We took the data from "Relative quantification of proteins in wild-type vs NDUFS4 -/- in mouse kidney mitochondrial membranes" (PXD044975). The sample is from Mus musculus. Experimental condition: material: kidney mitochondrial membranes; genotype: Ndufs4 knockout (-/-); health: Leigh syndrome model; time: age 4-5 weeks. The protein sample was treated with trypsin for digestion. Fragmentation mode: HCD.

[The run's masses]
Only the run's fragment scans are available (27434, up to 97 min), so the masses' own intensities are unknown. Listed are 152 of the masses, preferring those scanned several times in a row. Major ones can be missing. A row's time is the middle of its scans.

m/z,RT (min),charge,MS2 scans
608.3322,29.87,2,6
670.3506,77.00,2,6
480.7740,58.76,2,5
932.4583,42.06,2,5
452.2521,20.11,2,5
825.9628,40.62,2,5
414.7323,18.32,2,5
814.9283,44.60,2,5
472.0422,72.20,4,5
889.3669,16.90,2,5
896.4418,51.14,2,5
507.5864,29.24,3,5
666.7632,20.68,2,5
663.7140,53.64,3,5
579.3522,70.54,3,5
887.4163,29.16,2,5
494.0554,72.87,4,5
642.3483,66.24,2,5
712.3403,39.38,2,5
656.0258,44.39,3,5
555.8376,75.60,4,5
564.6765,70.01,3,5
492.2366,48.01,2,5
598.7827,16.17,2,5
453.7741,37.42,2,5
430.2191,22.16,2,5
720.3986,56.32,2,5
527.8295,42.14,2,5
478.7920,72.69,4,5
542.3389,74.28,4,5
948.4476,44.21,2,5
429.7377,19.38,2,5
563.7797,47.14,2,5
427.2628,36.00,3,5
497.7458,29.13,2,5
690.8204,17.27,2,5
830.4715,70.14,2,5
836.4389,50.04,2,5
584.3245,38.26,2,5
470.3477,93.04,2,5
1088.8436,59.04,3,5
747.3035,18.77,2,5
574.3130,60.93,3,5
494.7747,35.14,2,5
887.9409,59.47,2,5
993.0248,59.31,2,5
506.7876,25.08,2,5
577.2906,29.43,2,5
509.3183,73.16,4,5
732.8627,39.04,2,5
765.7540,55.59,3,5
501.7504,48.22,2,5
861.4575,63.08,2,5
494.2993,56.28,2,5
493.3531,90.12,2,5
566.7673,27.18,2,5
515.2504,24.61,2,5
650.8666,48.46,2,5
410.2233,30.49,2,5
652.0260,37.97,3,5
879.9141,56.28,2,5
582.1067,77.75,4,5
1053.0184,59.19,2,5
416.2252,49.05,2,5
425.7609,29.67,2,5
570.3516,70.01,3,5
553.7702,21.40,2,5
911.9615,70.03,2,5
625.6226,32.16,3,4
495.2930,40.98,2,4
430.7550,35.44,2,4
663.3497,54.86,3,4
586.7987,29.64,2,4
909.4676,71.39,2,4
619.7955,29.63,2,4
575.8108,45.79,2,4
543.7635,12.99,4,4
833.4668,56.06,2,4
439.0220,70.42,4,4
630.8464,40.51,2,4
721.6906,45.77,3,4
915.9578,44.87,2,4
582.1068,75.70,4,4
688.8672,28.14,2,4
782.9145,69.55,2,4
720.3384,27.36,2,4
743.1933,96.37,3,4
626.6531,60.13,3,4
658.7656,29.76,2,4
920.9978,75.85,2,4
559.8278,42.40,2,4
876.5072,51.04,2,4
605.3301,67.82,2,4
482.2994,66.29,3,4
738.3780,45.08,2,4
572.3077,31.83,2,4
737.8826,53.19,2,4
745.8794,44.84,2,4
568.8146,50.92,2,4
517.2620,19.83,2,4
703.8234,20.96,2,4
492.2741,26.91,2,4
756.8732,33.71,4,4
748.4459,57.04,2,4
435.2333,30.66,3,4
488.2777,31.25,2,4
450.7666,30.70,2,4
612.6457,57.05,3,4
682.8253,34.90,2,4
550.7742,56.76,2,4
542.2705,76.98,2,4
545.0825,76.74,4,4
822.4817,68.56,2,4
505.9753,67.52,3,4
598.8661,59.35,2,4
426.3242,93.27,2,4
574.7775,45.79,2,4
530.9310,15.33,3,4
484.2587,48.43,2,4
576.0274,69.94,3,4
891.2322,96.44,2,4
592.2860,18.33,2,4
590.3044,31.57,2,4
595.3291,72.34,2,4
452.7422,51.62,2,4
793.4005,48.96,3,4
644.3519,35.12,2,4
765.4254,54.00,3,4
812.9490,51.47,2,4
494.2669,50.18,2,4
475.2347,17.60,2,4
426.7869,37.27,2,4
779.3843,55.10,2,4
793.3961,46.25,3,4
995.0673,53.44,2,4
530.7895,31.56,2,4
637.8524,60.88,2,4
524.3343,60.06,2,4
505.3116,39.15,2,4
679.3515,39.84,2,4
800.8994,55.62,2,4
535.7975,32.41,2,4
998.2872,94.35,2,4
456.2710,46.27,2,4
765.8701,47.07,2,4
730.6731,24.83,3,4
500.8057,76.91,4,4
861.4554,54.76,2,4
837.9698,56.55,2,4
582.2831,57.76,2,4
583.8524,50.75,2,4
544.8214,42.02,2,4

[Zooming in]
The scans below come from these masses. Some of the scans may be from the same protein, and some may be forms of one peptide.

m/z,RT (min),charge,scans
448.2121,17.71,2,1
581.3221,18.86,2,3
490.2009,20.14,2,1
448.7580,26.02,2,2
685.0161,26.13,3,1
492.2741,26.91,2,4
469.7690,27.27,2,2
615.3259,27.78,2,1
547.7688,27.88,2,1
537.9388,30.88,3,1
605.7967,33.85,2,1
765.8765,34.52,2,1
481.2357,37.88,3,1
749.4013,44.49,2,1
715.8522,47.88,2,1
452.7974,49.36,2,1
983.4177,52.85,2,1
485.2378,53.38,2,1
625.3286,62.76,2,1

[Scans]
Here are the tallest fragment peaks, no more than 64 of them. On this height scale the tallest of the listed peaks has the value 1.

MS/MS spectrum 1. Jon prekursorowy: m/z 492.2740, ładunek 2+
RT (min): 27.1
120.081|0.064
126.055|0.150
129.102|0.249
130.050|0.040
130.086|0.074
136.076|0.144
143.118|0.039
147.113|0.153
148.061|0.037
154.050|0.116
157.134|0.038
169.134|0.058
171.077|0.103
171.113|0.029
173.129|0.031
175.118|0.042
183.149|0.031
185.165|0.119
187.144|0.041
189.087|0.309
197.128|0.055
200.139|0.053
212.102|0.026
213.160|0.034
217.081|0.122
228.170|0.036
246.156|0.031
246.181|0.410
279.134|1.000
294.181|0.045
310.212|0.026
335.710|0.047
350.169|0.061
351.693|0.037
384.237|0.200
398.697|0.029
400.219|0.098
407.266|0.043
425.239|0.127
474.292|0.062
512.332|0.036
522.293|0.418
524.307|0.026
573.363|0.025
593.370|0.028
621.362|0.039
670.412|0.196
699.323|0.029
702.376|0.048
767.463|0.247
Sequence: SEPPVLDVK (near certain)
Source protein: Cytochrome b-c1 complex subunit Rieske, mitochondrial (Uqcrfs1, Q9CR68)
Identified fragments: y1 = 147.113, y2 = 246.181, y4 = 474.292, y5 = 573.363, y6 = 670.412, y6++ = 335.710, y7 = 767.463, y7++ = 384.237, b2 = 217.081, y1-H2O = 129.102, y1-NH3 = 130.086, y2-H2O = 228.170, a2 = 189.087, internal-PPV = 294.181, internal-PVL = 310.212, internal-PPVL = 407.266, internal-PVLD = 425.239, internal-PPVLD = 522.293, internal-PVLDV = 524.307, internal-PPVLDV = 621.362

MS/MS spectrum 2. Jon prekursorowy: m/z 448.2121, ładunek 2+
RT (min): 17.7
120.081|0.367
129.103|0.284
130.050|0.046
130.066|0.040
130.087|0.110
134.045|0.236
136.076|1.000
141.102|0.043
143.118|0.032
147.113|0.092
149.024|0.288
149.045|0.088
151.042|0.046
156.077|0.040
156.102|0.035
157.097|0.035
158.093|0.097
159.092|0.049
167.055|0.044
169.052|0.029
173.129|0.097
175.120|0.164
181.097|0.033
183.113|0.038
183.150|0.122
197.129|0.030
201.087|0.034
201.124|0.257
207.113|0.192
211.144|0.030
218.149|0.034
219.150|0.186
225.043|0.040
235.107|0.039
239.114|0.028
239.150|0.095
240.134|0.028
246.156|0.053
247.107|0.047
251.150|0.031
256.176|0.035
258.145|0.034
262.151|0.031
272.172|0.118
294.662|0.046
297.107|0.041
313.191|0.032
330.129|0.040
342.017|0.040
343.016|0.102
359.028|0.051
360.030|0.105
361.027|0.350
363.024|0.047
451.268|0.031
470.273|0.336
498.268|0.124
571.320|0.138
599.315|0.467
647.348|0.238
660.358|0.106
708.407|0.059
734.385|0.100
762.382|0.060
Sequence: VRVDEYD (very likely)
Source protein: Succinate dehydrogenase [ubiquinone] flavoprotein subunit, mitochondrial (Sdha, Q8K2B3)
Identified fragments: y1 = 134.045, y2 = 297.107, b2 = 256.176, b4 = 470.273, b5 = 599.315, b6 = 762.382, b2-NH3 = 239.150, a5 = 571.320, a6 = 734.385, Imm-Y = 136.076

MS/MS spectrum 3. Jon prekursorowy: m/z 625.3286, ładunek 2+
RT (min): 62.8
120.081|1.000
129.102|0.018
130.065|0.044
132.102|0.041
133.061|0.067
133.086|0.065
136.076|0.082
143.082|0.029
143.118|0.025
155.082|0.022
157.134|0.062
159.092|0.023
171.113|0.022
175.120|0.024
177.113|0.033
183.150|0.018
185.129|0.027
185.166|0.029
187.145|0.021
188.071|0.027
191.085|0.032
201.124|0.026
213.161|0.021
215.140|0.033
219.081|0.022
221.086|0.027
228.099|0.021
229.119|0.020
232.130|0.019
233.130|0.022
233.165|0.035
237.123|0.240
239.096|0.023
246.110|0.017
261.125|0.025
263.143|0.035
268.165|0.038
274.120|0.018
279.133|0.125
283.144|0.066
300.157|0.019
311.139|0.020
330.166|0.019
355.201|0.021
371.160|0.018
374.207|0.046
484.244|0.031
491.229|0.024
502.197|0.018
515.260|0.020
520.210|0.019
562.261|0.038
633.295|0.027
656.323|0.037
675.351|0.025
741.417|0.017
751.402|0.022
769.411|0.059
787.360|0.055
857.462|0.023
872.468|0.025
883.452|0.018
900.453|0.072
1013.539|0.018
Sequence: LPGISETAMIFA (toss-up)
Source protein: Succinate dehydrogenase [ubiquinone] flavoprotein subunit, mitochondrial (Sdha, Q8K2B3), if the peptide is right
Identified fragments: y2 = 237.123, b3 = 268.165, b8 = 769.411, b9 = 900.453, b10 = 1013.539, b8-H2O = 751.402, a2 = 183.150, a8 = 741.417, internal-GI-CO = 143.118, internal-PG = 155.082, internal-GI = 171.113, internal-IS = 201.124, internal-ISE = 330.166, internal-PGIS = 355.201, internal-PGISE = 484.244, Imm-F = 120.081

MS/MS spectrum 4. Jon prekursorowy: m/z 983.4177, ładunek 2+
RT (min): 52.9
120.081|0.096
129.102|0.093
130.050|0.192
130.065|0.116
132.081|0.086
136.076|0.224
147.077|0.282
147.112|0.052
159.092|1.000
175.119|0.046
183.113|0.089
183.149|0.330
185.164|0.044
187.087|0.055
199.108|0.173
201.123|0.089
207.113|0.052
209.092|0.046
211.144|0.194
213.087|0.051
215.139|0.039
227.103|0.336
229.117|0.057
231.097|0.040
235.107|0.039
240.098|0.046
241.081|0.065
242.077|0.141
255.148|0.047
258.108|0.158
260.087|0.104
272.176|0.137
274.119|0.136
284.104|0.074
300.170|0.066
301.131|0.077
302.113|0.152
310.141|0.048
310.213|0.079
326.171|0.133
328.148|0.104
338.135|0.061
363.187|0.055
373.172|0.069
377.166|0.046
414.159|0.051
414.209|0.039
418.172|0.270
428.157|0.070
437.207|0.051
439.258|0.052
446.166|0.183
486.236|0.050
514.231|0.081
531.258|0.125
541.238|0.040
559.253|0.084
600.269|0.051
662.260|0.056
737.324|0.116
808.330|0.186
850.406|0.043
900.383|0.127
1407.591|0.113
Sequence: GSDWLGDQDAIHYMTEQ (very likely)
Source protein: Succinate dehydrogenase [ubiquinone] flavoprotein subunit, mitochondrial (Sdha, Q8K2B3)
Identified fragments: y1 = 147.077, y3 = 377.166, y6 = 808.330, y12 = 1407.591, b3 = 260.087, b4 = 446.166, b5 = 559.253, y1-NH3 = 130.050, y2-H2O = 258.108, b3-H2O = 242.077, b4-H2O = 428.157, b5-H2O = 541.238, a4 = 418.172, a5 = 531.258, Imm-Y = 136.076, Imm-W = 159.092

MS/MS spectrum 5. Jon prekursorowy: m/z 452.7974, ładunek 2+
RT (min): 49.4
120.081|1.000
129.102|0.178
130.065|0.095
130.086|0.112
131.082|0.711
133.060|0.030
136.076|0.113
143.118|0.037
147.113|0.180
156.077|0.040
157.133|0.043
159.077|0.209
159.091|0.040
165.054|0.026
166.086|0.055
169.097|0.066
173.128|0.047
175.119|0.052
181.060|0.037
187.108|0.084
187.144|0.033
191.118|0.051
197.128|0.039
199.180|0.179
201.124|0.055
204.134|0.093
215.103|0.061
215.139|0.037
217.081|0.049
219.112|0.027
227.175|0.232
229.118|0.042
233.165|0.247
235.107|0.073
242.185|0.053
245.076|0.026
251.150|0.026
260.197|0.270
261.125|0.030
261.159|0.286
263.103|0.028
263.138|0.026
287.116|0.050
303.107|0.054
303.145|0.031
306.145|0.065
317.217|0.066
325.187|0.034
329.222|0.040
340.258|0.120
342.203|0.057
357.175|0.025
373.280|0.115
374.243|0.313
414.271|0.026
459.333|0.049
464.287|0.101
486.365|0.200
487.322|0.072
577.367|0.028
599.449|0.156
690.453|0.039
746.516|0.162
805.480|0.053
Sequence: SAFLLILK (near certain)
Source protein: Alpha-mannosidase 2 (Man2a1, P27046)
Identified fragments: y1 = 147.113, y2 = 260.197, y3 = 373.280, y4 = 486.365, y5 = 599.449, y6 = 746.516, b2 = 159.077, b3 = 306.145, y1-H2O = 129.102, y1-NH3 = 130.086, y2-H2O = 242.185, a2 = 131.082, internal-AF-CO = 191.118, internal-LL-CO = 199.180, internal-AF = 219.112, internal-LL = 227.175, internal-FL-CO = 233.165, internal-FL = 261.159, internal-LLI = 340.258, internal-FLL = 374.243, Imm-F = 120.081

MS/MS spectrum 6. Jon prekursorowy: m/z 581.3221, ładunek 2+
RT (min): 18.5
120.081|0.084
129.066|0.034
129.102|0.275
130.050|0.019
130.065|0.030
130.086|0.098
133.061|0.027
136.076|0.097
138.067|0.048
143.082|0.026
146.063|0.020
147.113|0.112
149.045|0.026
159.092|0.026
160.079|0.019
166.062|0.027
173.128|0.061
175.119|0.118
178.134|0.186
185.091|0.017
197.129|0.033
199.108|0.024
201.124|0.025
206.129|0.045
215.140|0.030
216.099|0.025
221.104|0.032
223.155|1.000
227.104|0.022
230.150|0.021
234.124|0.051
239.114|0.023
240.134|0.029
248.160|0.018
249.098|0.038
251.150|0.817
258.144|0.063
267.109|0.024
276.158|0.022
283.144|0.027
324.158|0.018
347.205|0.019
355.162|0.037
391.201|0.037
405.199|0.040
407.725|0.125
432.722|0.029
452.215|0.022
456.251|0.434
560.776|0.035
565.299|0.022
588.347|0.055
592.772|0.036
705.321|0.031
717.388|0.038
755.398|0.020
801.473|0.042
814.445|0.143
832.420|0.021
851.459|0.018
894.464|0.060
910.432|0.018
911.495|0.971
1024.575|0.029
Sequence: HLPPEQLATR (near certain)
Source protein: Succinate dehydrogenase [ubiquinone] flavoprotein subunit, mitochondrial (Sdha, Q8K2B3)
Identified fragments: y1 = 175.119, y3 = 347.205, y5 = 588.347, y6 = 717.388, y7 = 814.445, y7++ = 407.725, y8 = 911.495, y8++ = 456.251, y9 = 1024.575, b2 = 251.150, y8-NH3 = 894.464, a2 = 223.155, internal-PE-CO = 199.108, internal-PE = 227.104, internal-PPE = 324.158, internal-PEQ = 355.162, internal-PPEQ = 452.215, internal-PPEQL = 565.299

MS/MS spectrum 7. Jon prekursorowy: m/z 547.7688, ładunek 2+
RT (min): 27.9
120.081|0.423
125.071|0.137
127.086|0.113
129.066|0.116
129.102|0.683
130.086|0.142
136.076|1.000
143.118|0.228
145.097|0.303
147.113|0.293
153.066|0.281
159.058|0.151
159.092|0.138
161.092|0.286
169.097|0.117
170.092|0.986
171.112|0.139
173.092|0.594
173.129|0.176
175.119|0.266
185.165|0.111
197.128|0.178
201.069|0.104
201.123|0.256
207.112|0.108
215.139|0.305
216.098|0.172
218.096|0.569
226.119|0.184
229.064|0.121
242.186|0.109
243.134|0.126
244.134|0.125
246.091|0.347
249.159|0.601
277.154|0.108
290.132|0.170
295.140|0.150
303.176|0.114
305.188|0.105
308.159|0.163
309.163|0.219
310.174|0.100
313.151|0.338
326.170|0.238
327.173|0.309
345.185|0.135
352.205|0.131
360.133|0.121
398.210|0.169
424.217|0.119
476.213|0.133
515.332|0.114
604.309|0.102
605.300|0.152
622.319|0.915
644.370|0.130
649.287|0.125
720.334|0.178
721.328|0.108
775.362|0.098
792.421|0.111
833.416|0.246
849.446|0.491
Sequence: NMGGIPTNYK (near certain)
Source protein: Succinate dehydrogenase [ubiquinone] flavoprotein subunit, mitochondrial (Sdha, Q8K2B3)
Identified fragments: y1 = 147.113, y2 = 310.174, y3 = 424.217, y5 = 622.319, y7 = 792.421, y8 = 849.446, b2 = 246.091, b4 = 360.133, y1-H2O = 129.102, y1-NH3 = 130.086, y5-H2O = 604.309, y5-NH3 = 605.300, b2-NH3 = 229.064, a2 = 218.096, internal-PTN-H2O = 295.140, internal-PTN = 313.151, internal-PTNY = 476.213, Imm-Y = 136.076

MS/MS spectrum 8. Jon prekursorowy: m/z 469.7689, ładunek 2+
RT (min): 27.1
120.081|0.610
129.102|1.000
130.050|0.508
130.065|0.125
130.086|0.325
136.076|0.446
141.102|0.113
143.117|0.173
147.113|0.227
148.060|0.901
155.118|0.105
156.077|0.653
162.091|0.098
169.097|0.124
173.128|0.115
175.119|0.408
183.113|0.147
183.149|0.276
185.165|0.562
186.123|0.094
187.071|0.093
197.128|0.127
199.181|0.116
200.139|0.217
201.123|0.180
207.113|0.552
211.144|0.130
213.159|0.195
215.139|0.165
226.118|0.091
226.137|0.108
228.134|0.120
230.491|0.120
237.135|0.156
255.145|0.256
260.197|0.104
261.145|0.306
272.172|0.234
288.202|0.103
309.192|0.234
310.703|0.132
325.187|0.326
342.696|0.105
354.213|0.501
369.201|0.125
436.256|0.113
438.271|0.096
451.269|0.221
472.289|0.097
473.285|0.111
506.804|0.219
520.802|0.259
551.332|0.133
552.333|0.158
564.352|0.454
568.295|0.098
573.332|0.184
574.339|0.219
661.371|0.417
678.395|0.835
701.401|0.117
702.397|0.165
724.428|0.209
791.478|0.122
Sequence: KGPAPLNLE (near certain)
Source protein: Cytochrome b-c1 complex subunit Rieske, mitochondrial (Uqcrfs1, Q9CR68)
Identified fragments: y1 = 148.060, y2 = 261.145, b2 = 186.123, b4 = 354.213, b5 = 451.269, b5++ = 226.137, b6 = 564.352, b7 = 678.395, b8 = 791.478, y1-H2O = 130.050, y5-NH3 = 568.295, b2-NH3 = 169.097, b7-NH3 = 661.371, internal-GPA = 226.118, internal-PLN = 325.187, internal-PLNL = 438.271

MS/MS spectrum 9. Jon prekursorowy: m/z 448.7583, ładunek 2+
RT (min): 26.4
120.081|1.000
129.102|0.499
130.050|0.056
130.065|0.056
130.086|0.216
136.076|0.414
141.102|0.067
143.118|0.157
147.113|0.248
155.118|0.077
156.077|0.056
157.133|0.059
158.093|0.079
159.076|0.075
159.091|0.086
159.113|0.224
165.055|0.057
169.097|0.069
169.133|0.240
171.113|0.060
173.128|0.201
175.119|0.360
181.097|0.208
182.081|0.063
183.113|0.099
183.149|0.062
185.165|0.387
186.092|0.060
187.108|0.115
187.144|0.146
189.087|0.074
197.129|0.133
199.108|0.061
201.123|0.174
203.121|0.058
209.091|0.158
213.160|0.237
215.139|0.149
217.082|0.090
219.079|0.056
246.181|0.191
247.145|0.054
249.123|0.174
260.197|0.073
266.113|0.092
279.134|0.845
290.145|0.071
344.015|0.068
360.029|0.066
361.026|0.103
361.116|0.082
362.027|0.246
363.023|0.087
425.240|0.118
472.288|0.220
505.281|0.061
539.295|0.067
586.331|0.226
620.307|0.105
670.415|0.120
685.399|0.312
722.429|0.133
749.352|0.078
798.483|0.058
Against scan 1, this peptide measures about 87.03 Da lighter. Recurring here: that scan's y1, y2 and y6.
Sequence: EPPVLDVK (toss-up)
Source protein: Cytochrome b-c1 complex subunit Rieske, mitochondrial (Uqcrfs1, Q9CR68), if the peptide is right
Identified fragments: y1 = 147.113, y2 = 246.181, y6 = 670.415, y1-H2O = 129.102, y1-NH3 = 130.086, b2-H2O = 209.091, a2 = 199.108

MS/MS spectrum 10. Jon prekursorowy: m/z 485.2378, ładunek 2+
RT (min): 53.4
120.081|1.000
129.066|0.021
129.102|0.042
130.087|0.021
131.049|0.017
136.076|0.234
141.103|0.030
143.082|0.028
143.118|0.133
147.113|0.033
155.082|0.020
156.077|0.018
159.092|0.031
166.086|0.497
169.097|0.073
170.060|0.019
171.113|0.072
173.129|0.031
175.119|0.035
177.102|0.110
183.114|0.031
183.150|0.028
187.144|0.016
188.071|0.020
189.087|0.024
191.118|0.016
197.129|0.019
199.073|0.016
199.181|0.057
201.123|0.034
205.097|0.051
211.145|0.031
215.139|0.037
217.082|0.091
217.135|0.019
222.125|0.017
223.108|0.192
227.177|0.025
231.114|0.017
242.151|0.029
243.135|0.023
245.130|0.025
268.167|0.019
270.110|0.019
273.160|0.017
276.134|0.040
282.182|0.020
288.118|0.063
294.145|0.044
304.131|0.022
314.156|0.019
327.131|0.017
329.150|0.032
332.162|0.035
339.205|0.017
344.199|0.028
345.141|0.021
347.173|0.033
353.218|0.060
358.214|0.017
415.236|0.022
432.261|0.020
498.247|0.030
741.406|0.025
Sequence: AAFGLSEAGF (near certain)
Source protein: Succinate dehydrogenase [ubiquinone] flavoprotein subunit, mitochondrial (Sdha, Q8K2B3)
Identified fragments: y1 = 166.086, y2 = 223.108, y3 = 294.145, b2 = 143.082, b4 = 347.173, y2-H2O = 205.097, y3-H2O = 276.134, internal-AG = 129.066, internal-GL-CO = 143.118, internal-GL = 171.113, internal-LS-CO = 173.129, internal-LS-H2O = 183.114, internal-SE-CO = 189.087, internal-SE-H2O = 199.073, internal-LS = 201.123, internal-SE = 217.082, internal-SEA-H2O = 270.110, internal-SEA = 288.118, internal-SEAG = 345.141, Imm-F = 120.081

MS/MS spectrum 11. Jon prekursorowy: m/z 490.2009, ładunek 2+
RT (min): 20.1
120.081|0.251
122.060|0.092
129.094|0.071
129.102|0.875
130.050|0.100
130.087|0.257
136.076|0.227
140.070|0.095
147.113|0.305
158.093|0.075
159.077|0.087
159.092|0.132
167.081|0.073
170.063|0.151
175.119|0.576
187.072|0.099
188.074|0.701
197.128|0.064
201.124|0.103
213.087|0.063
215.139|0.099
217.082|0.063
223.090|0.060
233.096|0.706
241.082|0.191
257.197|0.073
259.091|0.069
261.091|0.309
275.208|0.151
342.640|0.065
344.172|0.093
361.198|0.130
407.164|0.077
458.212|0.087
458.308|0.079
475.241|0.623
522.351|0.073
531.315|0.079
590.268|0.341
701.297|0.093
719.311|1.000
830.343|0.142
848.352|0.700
Sequence: MEEDNWR (near certain)
Source protein: Succinate dehydrogenase [ubiquinone] flavoprotein subunit, mitochondrial (Sdha, Q8K2B3)
Identified fragments: y1 = 175.119, y2 = 361.198, y3 = 475.241, y4 = 590.268, y5 = 719.311, y6 = 848.352, b2 = 261.091, y1-NH3 = 158.093, y2-NH3 = 344.172, y3-NH3 = 458.212, y5-H2O = 701.297, y6-H2O = 830.343, a2 = 233.096, internal-EE-H2O = 241.082, internal-EE = 259.091, Imm-W = 159.092

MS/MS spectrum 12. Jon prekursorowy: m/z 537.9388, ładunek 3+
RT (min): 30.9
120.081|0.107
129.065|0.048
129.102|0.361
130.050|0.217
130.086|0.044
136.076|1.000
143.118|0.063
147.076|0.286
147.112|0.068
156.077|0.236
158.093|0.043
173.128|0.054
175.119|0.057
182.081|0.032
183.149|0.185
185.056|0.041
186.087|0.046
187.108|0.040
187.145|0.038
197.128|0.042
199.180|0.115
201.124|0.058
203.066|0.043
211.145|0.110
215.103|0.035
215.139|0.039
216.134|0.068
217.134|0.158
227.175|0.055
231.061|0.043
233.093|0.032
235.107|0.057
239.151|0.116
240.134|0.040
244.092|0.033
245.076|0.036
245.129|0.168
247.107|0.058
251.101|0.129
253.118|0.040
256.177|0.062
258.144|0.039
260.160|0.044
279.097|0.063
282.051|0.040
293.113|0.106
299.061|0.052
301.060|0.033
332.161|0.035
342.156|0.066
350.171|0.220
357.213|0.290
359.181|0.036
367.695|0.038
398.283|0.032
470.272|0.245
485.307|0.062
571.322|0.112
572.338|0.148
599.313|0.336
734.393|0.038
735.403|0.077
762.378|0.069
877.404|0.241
Relative to scan 2, this peptide measures about 716.38 Da heavier. Shared peaks include that scan's b2, b4, b5 and b6.
Sequence: VRVDEYDYSKPIQ (near certain)
Source protein: Succinate dehydrogenase [ubiquinone] flavoprotein subunit, mitochondrial (Sdha, Q8K2B3)
Identified fragments: y1 = 147.076, y2 = 260.160, y3 = 357.213, y4 = 485.307, y5 = 572.338, y6 = 735.403, b2 = 256.177, b4 = 470.272, b5 = 599.313, b6 = 762.378, b7 = 877.404, y1-H2O = 129.065, y1-NH3 = 130.050, b2-NH3 = 239.151, b2-NH3++ = 120.081, a5 = 571.322, internal-PI-CO = 183.149, internal-VD-CO = 187.108, internal-PI = 211.145, internal-VD = 215.103, internal-SK = 216.134, internal-YS-H2O = 233.093, internal-DE = 245.076, internal-YS = 251.101, internal-YD = 279.097, internal-EY = 293.113, Imm-Y = 136.076

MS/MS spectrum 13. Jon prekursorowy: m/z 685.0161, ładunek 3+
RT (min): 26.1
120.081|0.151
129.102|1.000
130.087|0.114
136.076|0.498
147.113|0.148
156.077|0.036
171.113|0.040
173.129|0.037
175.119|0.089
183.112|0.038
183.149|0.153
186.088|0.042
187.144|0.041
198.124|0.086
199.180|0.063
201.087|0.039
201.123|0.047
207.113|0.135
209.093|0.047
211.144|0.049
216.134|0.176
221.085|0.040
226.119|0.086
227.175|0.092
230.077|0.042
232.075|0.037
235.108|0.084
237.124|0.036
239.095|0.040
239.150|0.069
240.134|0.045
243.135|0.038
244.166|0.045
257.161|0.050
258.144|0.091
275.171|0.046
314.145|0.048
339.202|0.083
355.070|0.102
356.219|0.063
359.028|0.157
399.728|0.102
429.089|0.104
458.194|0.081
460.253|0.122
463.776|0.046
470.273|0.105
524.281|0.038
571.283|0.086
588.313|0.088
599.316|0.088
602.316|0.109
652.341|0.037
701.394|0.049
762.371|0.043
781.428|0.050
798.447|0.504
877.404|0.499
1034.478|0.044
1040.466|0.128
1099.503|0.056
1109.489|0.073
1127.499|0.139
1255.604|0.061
Compared with scan 12, this peptide measures about 441.23 Da heavier. Recurring here: that scan's b4, b5, b6 and b7. Moved by the same mass: scan 12's y1 to 588.313 (y5 here), y2 to 701.394 (y6 here), y3 to 798.447 (y7 here).
Sequence: VRVDEYDYSKPIQGQQK (near certain)
Source protein: Succinate dehydrogenase [ubiquinone] flavoprotein subunit, mitochondrial (Sdha, Q8K2B3)
Identified fragments: y1 = 147.113, y2 = 275.171, y4 = 460.253, y5 = 588.313, y6 = 701.394, y7 = 798.447, y7++ = 399.728, y8++ = 463.776, b4 = 470.273, b5 = 599.316, b6 = 762.371, b7 = 877.404, b8 = 1040.466, b9 = 1127.499, b10 = 1255.604, y1-H2O = 129.102, y1-NH3 = 130.087, y2-H2O = 257.161, y2-NH3 = 258.144, y5-NH3 = 571.283, y7-NH3 = 781.428, b2-NH3 = 239.150, b2-NH3++ = 120.081, b9-H2O = 1109.489, a9 = 1099.503, internal-PI-CO = 183.149, internal-QG = 186.088, internal-SK-H2O = 198.124, internal-PI = 211.144, internal-SK = 216.134, internal-QGQ = 314.145, internal-PIQ = 339.202, internal-PIQGQ = 524.281, internal-PIQGQQ = 652.341, Imm-Y = 136.076

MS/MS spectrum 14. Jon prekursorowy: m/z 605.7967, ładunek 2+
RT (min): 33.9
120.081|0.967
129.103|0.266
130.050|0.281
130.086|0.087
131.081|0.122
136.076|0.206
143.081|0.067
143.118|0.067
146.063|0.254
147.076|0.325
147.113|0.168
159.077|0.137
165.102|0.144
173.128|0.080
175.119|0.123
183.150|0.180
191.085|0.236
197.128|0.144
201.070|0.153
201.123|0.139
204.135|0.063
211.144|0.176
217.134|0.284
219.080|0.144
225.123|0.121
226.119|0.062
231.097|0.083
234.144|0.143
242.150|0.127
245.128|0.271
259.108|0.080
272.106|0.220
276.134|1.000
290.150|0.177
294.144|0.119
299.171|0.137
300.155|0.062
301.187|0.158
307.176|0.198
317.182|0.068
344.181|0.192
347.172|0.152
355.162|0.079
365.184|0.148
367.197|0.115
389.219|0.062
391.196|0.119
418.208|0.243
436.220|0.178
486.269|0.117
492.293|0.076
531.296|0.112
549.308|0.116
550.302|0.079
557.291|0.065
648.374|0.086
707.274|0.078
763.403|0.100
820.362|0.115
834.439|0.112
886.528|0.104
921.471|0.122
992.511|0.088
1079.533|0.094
Sequence: MSASADVLAMSK (near certain)
Source protein: Cytochrome b-c1 complex subunit Rieske, mitochondrial (Uqcrfs1, Q9CR68)
Identified fragments: y1 = 147.113, y2 = 234.144, y3 = 365.184, y4 = 436.220, y5 = 549.308, y6 = 648.374, y7 = 763.403, y8 = 834.439, y9 = 921.471, y10 = 992.511, y11 = 1079.533, b2 = 219.080, y1-H2O = 129.103, y1-NH3 = 130.086, y3-H2O = 347.172, y4-H2O = 418.208, y5-H2O = 531.296, b2-H2O = 201.070, b3-H2O = 272.106, a2 = 191.085

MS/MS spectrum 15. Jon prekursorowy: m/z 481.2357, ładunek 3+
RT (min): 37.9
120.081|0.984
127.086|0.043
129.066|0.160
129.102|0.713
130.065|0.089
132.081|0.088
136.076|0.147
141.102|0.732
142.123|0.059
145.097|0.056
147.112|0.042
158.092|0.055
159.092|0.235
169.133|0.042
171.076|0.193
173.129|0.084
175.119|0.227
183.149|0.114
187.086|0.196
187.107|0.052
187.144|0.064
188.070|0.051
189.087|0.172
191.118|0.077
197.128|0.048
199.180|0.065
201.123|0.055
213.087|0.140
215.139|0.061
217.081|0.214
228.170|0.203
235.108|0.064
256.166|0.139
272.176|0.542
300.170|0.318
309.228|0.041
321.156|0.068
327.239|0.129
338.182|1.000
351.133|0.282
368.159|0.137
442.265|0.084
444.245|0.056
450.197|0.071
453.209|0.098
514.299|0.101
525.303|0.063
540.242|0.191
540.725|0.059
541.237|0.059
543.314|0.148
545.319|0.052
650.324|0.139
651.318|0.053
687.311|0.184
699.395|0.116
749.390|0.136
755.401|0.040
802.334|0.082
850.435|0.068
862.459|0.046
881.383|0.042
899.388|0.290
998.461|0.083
Sequence: TDVKVPDFSDYR (near certain)
Source protein: Cytochrome b-c1 complex subunit Rieske, mitochondrial (Uqcrfs1, Q9CR68)
Identified fragments: y1 = 175.119, y2 = 338.182, y3 = 453.209, y4 = 540.242, y5 = 687.311, y6 = 802.334, y7 = 899.388, y7++ = 450.197, y8 = 998.461, b2 = 217.081, b4 = 444.245, b5 = 543.314, b7 = 755.401, y1-NH3 = 158.092, y2-NH3 = 321.156, y7-H2O = 881.383, b5-H2O = 525.303, a2 = 189.087, internal-VP-CO = 169.133, internal-VP = 197.128, internal-PD = 213.087, internal-VK = 228.170, internal-FS = 235.108, internal-VKV = 327.239, internal-DVKV = 442.265, Imm-F = 120.081, Imm-Y = 136.076

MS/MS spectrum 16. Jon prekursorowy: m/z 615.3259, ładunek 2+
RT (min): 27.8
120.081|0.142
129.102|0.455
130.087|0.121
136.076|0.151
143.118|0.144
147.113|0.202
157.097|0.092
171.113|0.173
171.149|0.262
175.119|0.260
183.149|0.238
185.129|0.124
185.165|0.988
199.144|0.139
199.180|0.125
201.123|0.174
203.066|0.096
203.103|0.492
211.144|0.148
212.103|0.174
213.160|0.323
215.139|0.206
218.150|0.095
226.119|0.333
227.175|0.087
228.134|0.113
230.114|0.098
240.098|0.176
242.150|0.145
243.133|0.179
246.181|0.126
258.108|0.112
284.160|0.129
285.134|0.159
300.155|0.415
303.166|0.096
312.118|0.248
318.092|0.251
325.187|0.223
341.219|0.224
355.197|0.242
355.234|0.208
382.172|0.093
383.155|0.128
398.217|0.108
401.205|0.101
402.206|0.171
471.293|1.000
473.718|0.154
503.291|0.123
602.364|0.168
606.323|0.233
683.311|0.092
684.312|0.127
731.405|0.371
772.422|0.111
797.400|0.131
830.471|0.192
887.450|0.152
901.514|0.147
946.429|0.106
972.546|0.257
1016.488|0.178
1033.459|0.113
Sequence: QEAAVEVSQLR (near certain)
Source protein: Cytochrome b-c1 complex subunit Rieske, mitochondrial (Uqcrfs1, Q9CR68)
Identified fragments: y1 = 175.119, y4 = 503.291, y5 = 602.364, y6 = 731.405, y7 = 830.471, y8 = 901.514, y9 = 972.546, b2 = 258.108, b2-H2O = 240.098, b3-NH3 = 312.118, b4-H2O = 382.172, b4-NH3 = 383.155, a2 = 230.114, precursor-H2O++ = 606.323

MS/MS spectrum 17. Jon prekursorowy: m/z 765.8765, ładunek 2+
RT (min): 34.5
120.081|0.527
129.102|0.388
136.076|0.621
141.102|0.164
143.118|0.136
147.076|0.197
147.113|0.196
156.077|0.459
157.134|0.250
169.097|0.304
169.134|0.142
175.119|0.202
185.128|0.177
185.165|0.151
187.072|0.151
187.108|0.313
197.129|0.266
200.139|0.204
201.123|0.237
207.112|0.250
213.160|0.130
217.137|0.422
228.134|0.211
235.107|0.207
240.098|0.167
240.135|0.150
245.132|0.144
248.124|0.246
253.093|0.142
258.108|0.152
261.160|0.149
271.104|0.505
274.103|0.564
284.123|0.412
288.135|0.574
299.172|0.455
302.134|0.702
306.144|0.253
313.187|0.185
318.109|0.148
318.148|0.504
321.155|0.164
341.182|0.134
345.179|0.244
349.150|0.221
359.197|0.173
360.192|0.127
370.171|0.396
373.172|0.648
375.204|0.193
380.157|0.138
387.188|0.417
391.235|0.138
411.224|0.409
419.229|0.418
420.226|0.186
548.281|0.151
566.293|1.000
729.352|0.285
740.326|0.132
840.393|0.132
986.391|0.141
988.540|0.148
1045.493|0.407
Sequence: VSDAISTQYPVVDH (near certain)
Source protein: Succinate dehydrogenase [ubiquinone] flavoprotein subunit, mitochondrial (Sdha, Q8K2B3)
Identified fragments: y1 = 156.077, y2 = 271.104, y3 = 370.171, y5 = 566.293, y6 = 729.352, y9 = 1045.493, b2 = 187.108, b3 = 302.134, b4 = 373.172, y2-H2O = 253.093, y5-H2O = 548.281, y7-NH3 = 840.393, b2-H2O = 169.097, b3-H2O = 284.123, a4 = 345.179, internal-SDA = 274.103, internal-YPV = 360.192, internal-SDAI = 387.188, internal-PVVD = 411.224, Imm-Y = 136.076

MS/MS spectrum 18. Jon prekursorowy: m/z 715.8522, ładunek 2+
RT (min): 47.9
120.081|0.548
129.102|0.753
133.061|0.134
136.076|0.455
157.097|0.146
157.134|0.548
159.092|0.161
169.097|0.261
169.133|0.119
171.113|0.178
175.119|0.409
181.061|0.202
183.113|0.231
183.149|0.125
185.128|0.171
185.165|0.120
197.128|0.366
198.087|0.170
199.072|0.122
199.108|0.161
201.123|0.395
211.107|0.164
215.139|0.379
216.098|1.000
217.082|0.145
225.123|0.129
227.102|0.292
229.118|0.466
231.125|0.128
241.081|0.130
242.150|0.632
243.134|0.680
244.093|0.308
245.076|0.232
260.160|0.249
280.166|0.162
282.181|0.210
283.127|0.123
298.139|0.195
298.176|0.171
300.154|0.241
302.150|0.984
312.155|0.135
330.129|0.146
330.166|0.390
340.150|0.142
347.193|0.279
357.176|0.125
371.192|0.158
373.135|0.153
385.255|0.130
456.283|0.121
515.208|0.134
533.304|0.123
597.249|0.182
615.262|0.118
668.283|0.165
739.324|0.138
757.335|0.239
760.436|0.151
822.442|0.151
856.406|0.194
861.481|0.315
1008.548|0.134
Sequence: EIDQEAAVEVSQL (near certain)
Source protein: Cytochrome b-c1 complex subunit Rieske, mitochondrial (Uqcrfs1, Q9CR68)
Identified fragments: y2 = 260.160, y3 = 347.193, b2 = 243.134, b5 = 615.262, b7 = 757.335, b8 = 856.406, y2-H2O = 242.150, b2-H2O = 225.123, b3-H2O = 340.150, b5-H2O = 597.249, b6-H2O = 668.283, b7-H2O = 739.324, a2 = 215.139, a3 = 330.166

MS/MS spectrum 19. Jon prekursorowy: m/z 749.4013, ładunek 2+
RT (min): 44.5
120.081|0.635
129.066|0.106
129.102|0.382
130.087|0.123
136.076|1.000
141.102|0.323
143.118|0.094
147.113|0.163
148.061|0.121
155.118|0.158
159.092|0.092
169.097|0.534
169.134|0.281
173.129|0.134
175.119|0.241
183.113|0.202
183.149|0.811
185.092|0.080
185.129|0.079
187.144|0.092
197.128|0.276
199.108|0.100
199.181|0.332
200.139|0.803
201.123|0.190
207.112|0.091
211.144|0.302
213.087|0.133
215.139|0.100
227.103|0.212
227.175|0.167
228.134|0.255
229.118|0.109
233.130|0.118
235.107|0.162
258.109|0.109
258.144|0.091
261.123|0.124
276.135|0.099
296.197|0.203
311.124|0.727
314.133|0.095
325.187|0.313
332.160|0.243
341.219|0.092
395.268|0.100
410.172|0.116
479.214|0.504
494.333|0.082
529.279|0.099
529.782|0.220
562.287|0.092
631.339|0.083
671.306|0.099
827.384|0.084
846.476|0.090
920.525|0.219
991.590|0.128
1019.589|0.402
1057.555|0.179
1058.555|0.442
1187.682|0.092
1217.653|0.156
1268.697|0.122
Sequence: KGPAPLNLEVPAYE (likely)
Source protein: Cytochrome b-c1 complex subunit Rieske, mitochondrial (Uqcrfs1, Q9CR68), if the peptide is right
Identified fragments: y1 = 148.061, y2 = 311.124, y4 = 479.214, b9 = 920.525, b10 = 1019.589, b12 = 1187.682, b2-NH3 = 169.097, a10 = 991.590, internal-PLN = 325.187, internal-PAY = 332.160, internal-LNL = 341.219, Imm-Y = 136.076

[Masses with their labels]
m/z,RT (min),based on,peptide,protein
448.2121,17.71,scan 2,VRVDEYD,Sdha
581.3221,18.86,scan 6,HLPPEQLATR,Sdha
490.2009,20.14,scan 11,MEEDNWR,Sdha
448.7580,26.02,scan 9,EPPVLDVK (uncertain),"Uqcrfs1, if the peptide is right"
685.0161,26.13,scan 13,VRVDEYDYSKPIQGQQK,Sdha
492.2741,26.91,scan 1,SEPPVLDVK,Uqcrfs1
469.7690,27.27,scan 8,KGPAPLNLE,Uqcrfs1
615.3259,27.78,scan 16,QEAAVEVSQLR,Uqcrfs1
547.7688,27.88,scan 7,NMGGIPTNYK,Sdha
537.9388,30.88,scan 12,VRVDEYDYSKPIQ,Sdha
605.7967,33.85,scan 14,MSASADVLAMSK,Uqcrfs1
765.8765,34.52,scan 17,VSDAISTQYPVVDH,Sdha
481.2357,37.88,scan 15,TDVKVPDFSDYR,Uqcrfs1
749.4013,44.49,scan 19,KGPAPLNLEVPAYE (uncertain),"Uqcrfs1, if the peptide is right"
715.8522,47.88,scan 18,EIDQEAAVEVSQL,Uqcrfs1
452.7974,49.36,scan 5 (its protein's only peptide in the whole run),SAFLLILK,Man2a1 (rests on one peptide)
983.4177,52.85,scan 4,GSDWLGDQDAIHYMTEQ,Sdha
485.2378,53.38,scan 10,AAFGLSEAGF,Sdha
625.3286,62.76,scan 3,LPGISETAMIFA (only a guess),"Sdha, if the peptide is right"

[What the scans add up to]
- Scans 1, 8, 14, 15, 16 and 18: 6 peptides of Cytochrome b-c1 complex subunit Rieske, mitochondrial (Uqcrfs1, Q9CR68). These scans cover residues 38-46, 81-92, 140-151, 183-196 and 251-259 of its 274 residues. Scans 9 and 19 may belong here too.
- Scans 2, 4, 6, 7, 10, 11, 12, 13 and 17: 9 peptides of Succinate dehydrogenase [ubiquinone] flavoprotein subunit, mitochondrial (Sdha, Q8K2B3). These scans cover residues 47-60, 76-85, 114-120, 129-145, 370-379, 409-418 and 599-615 of its 664 residues. Scan 3 may belong here too.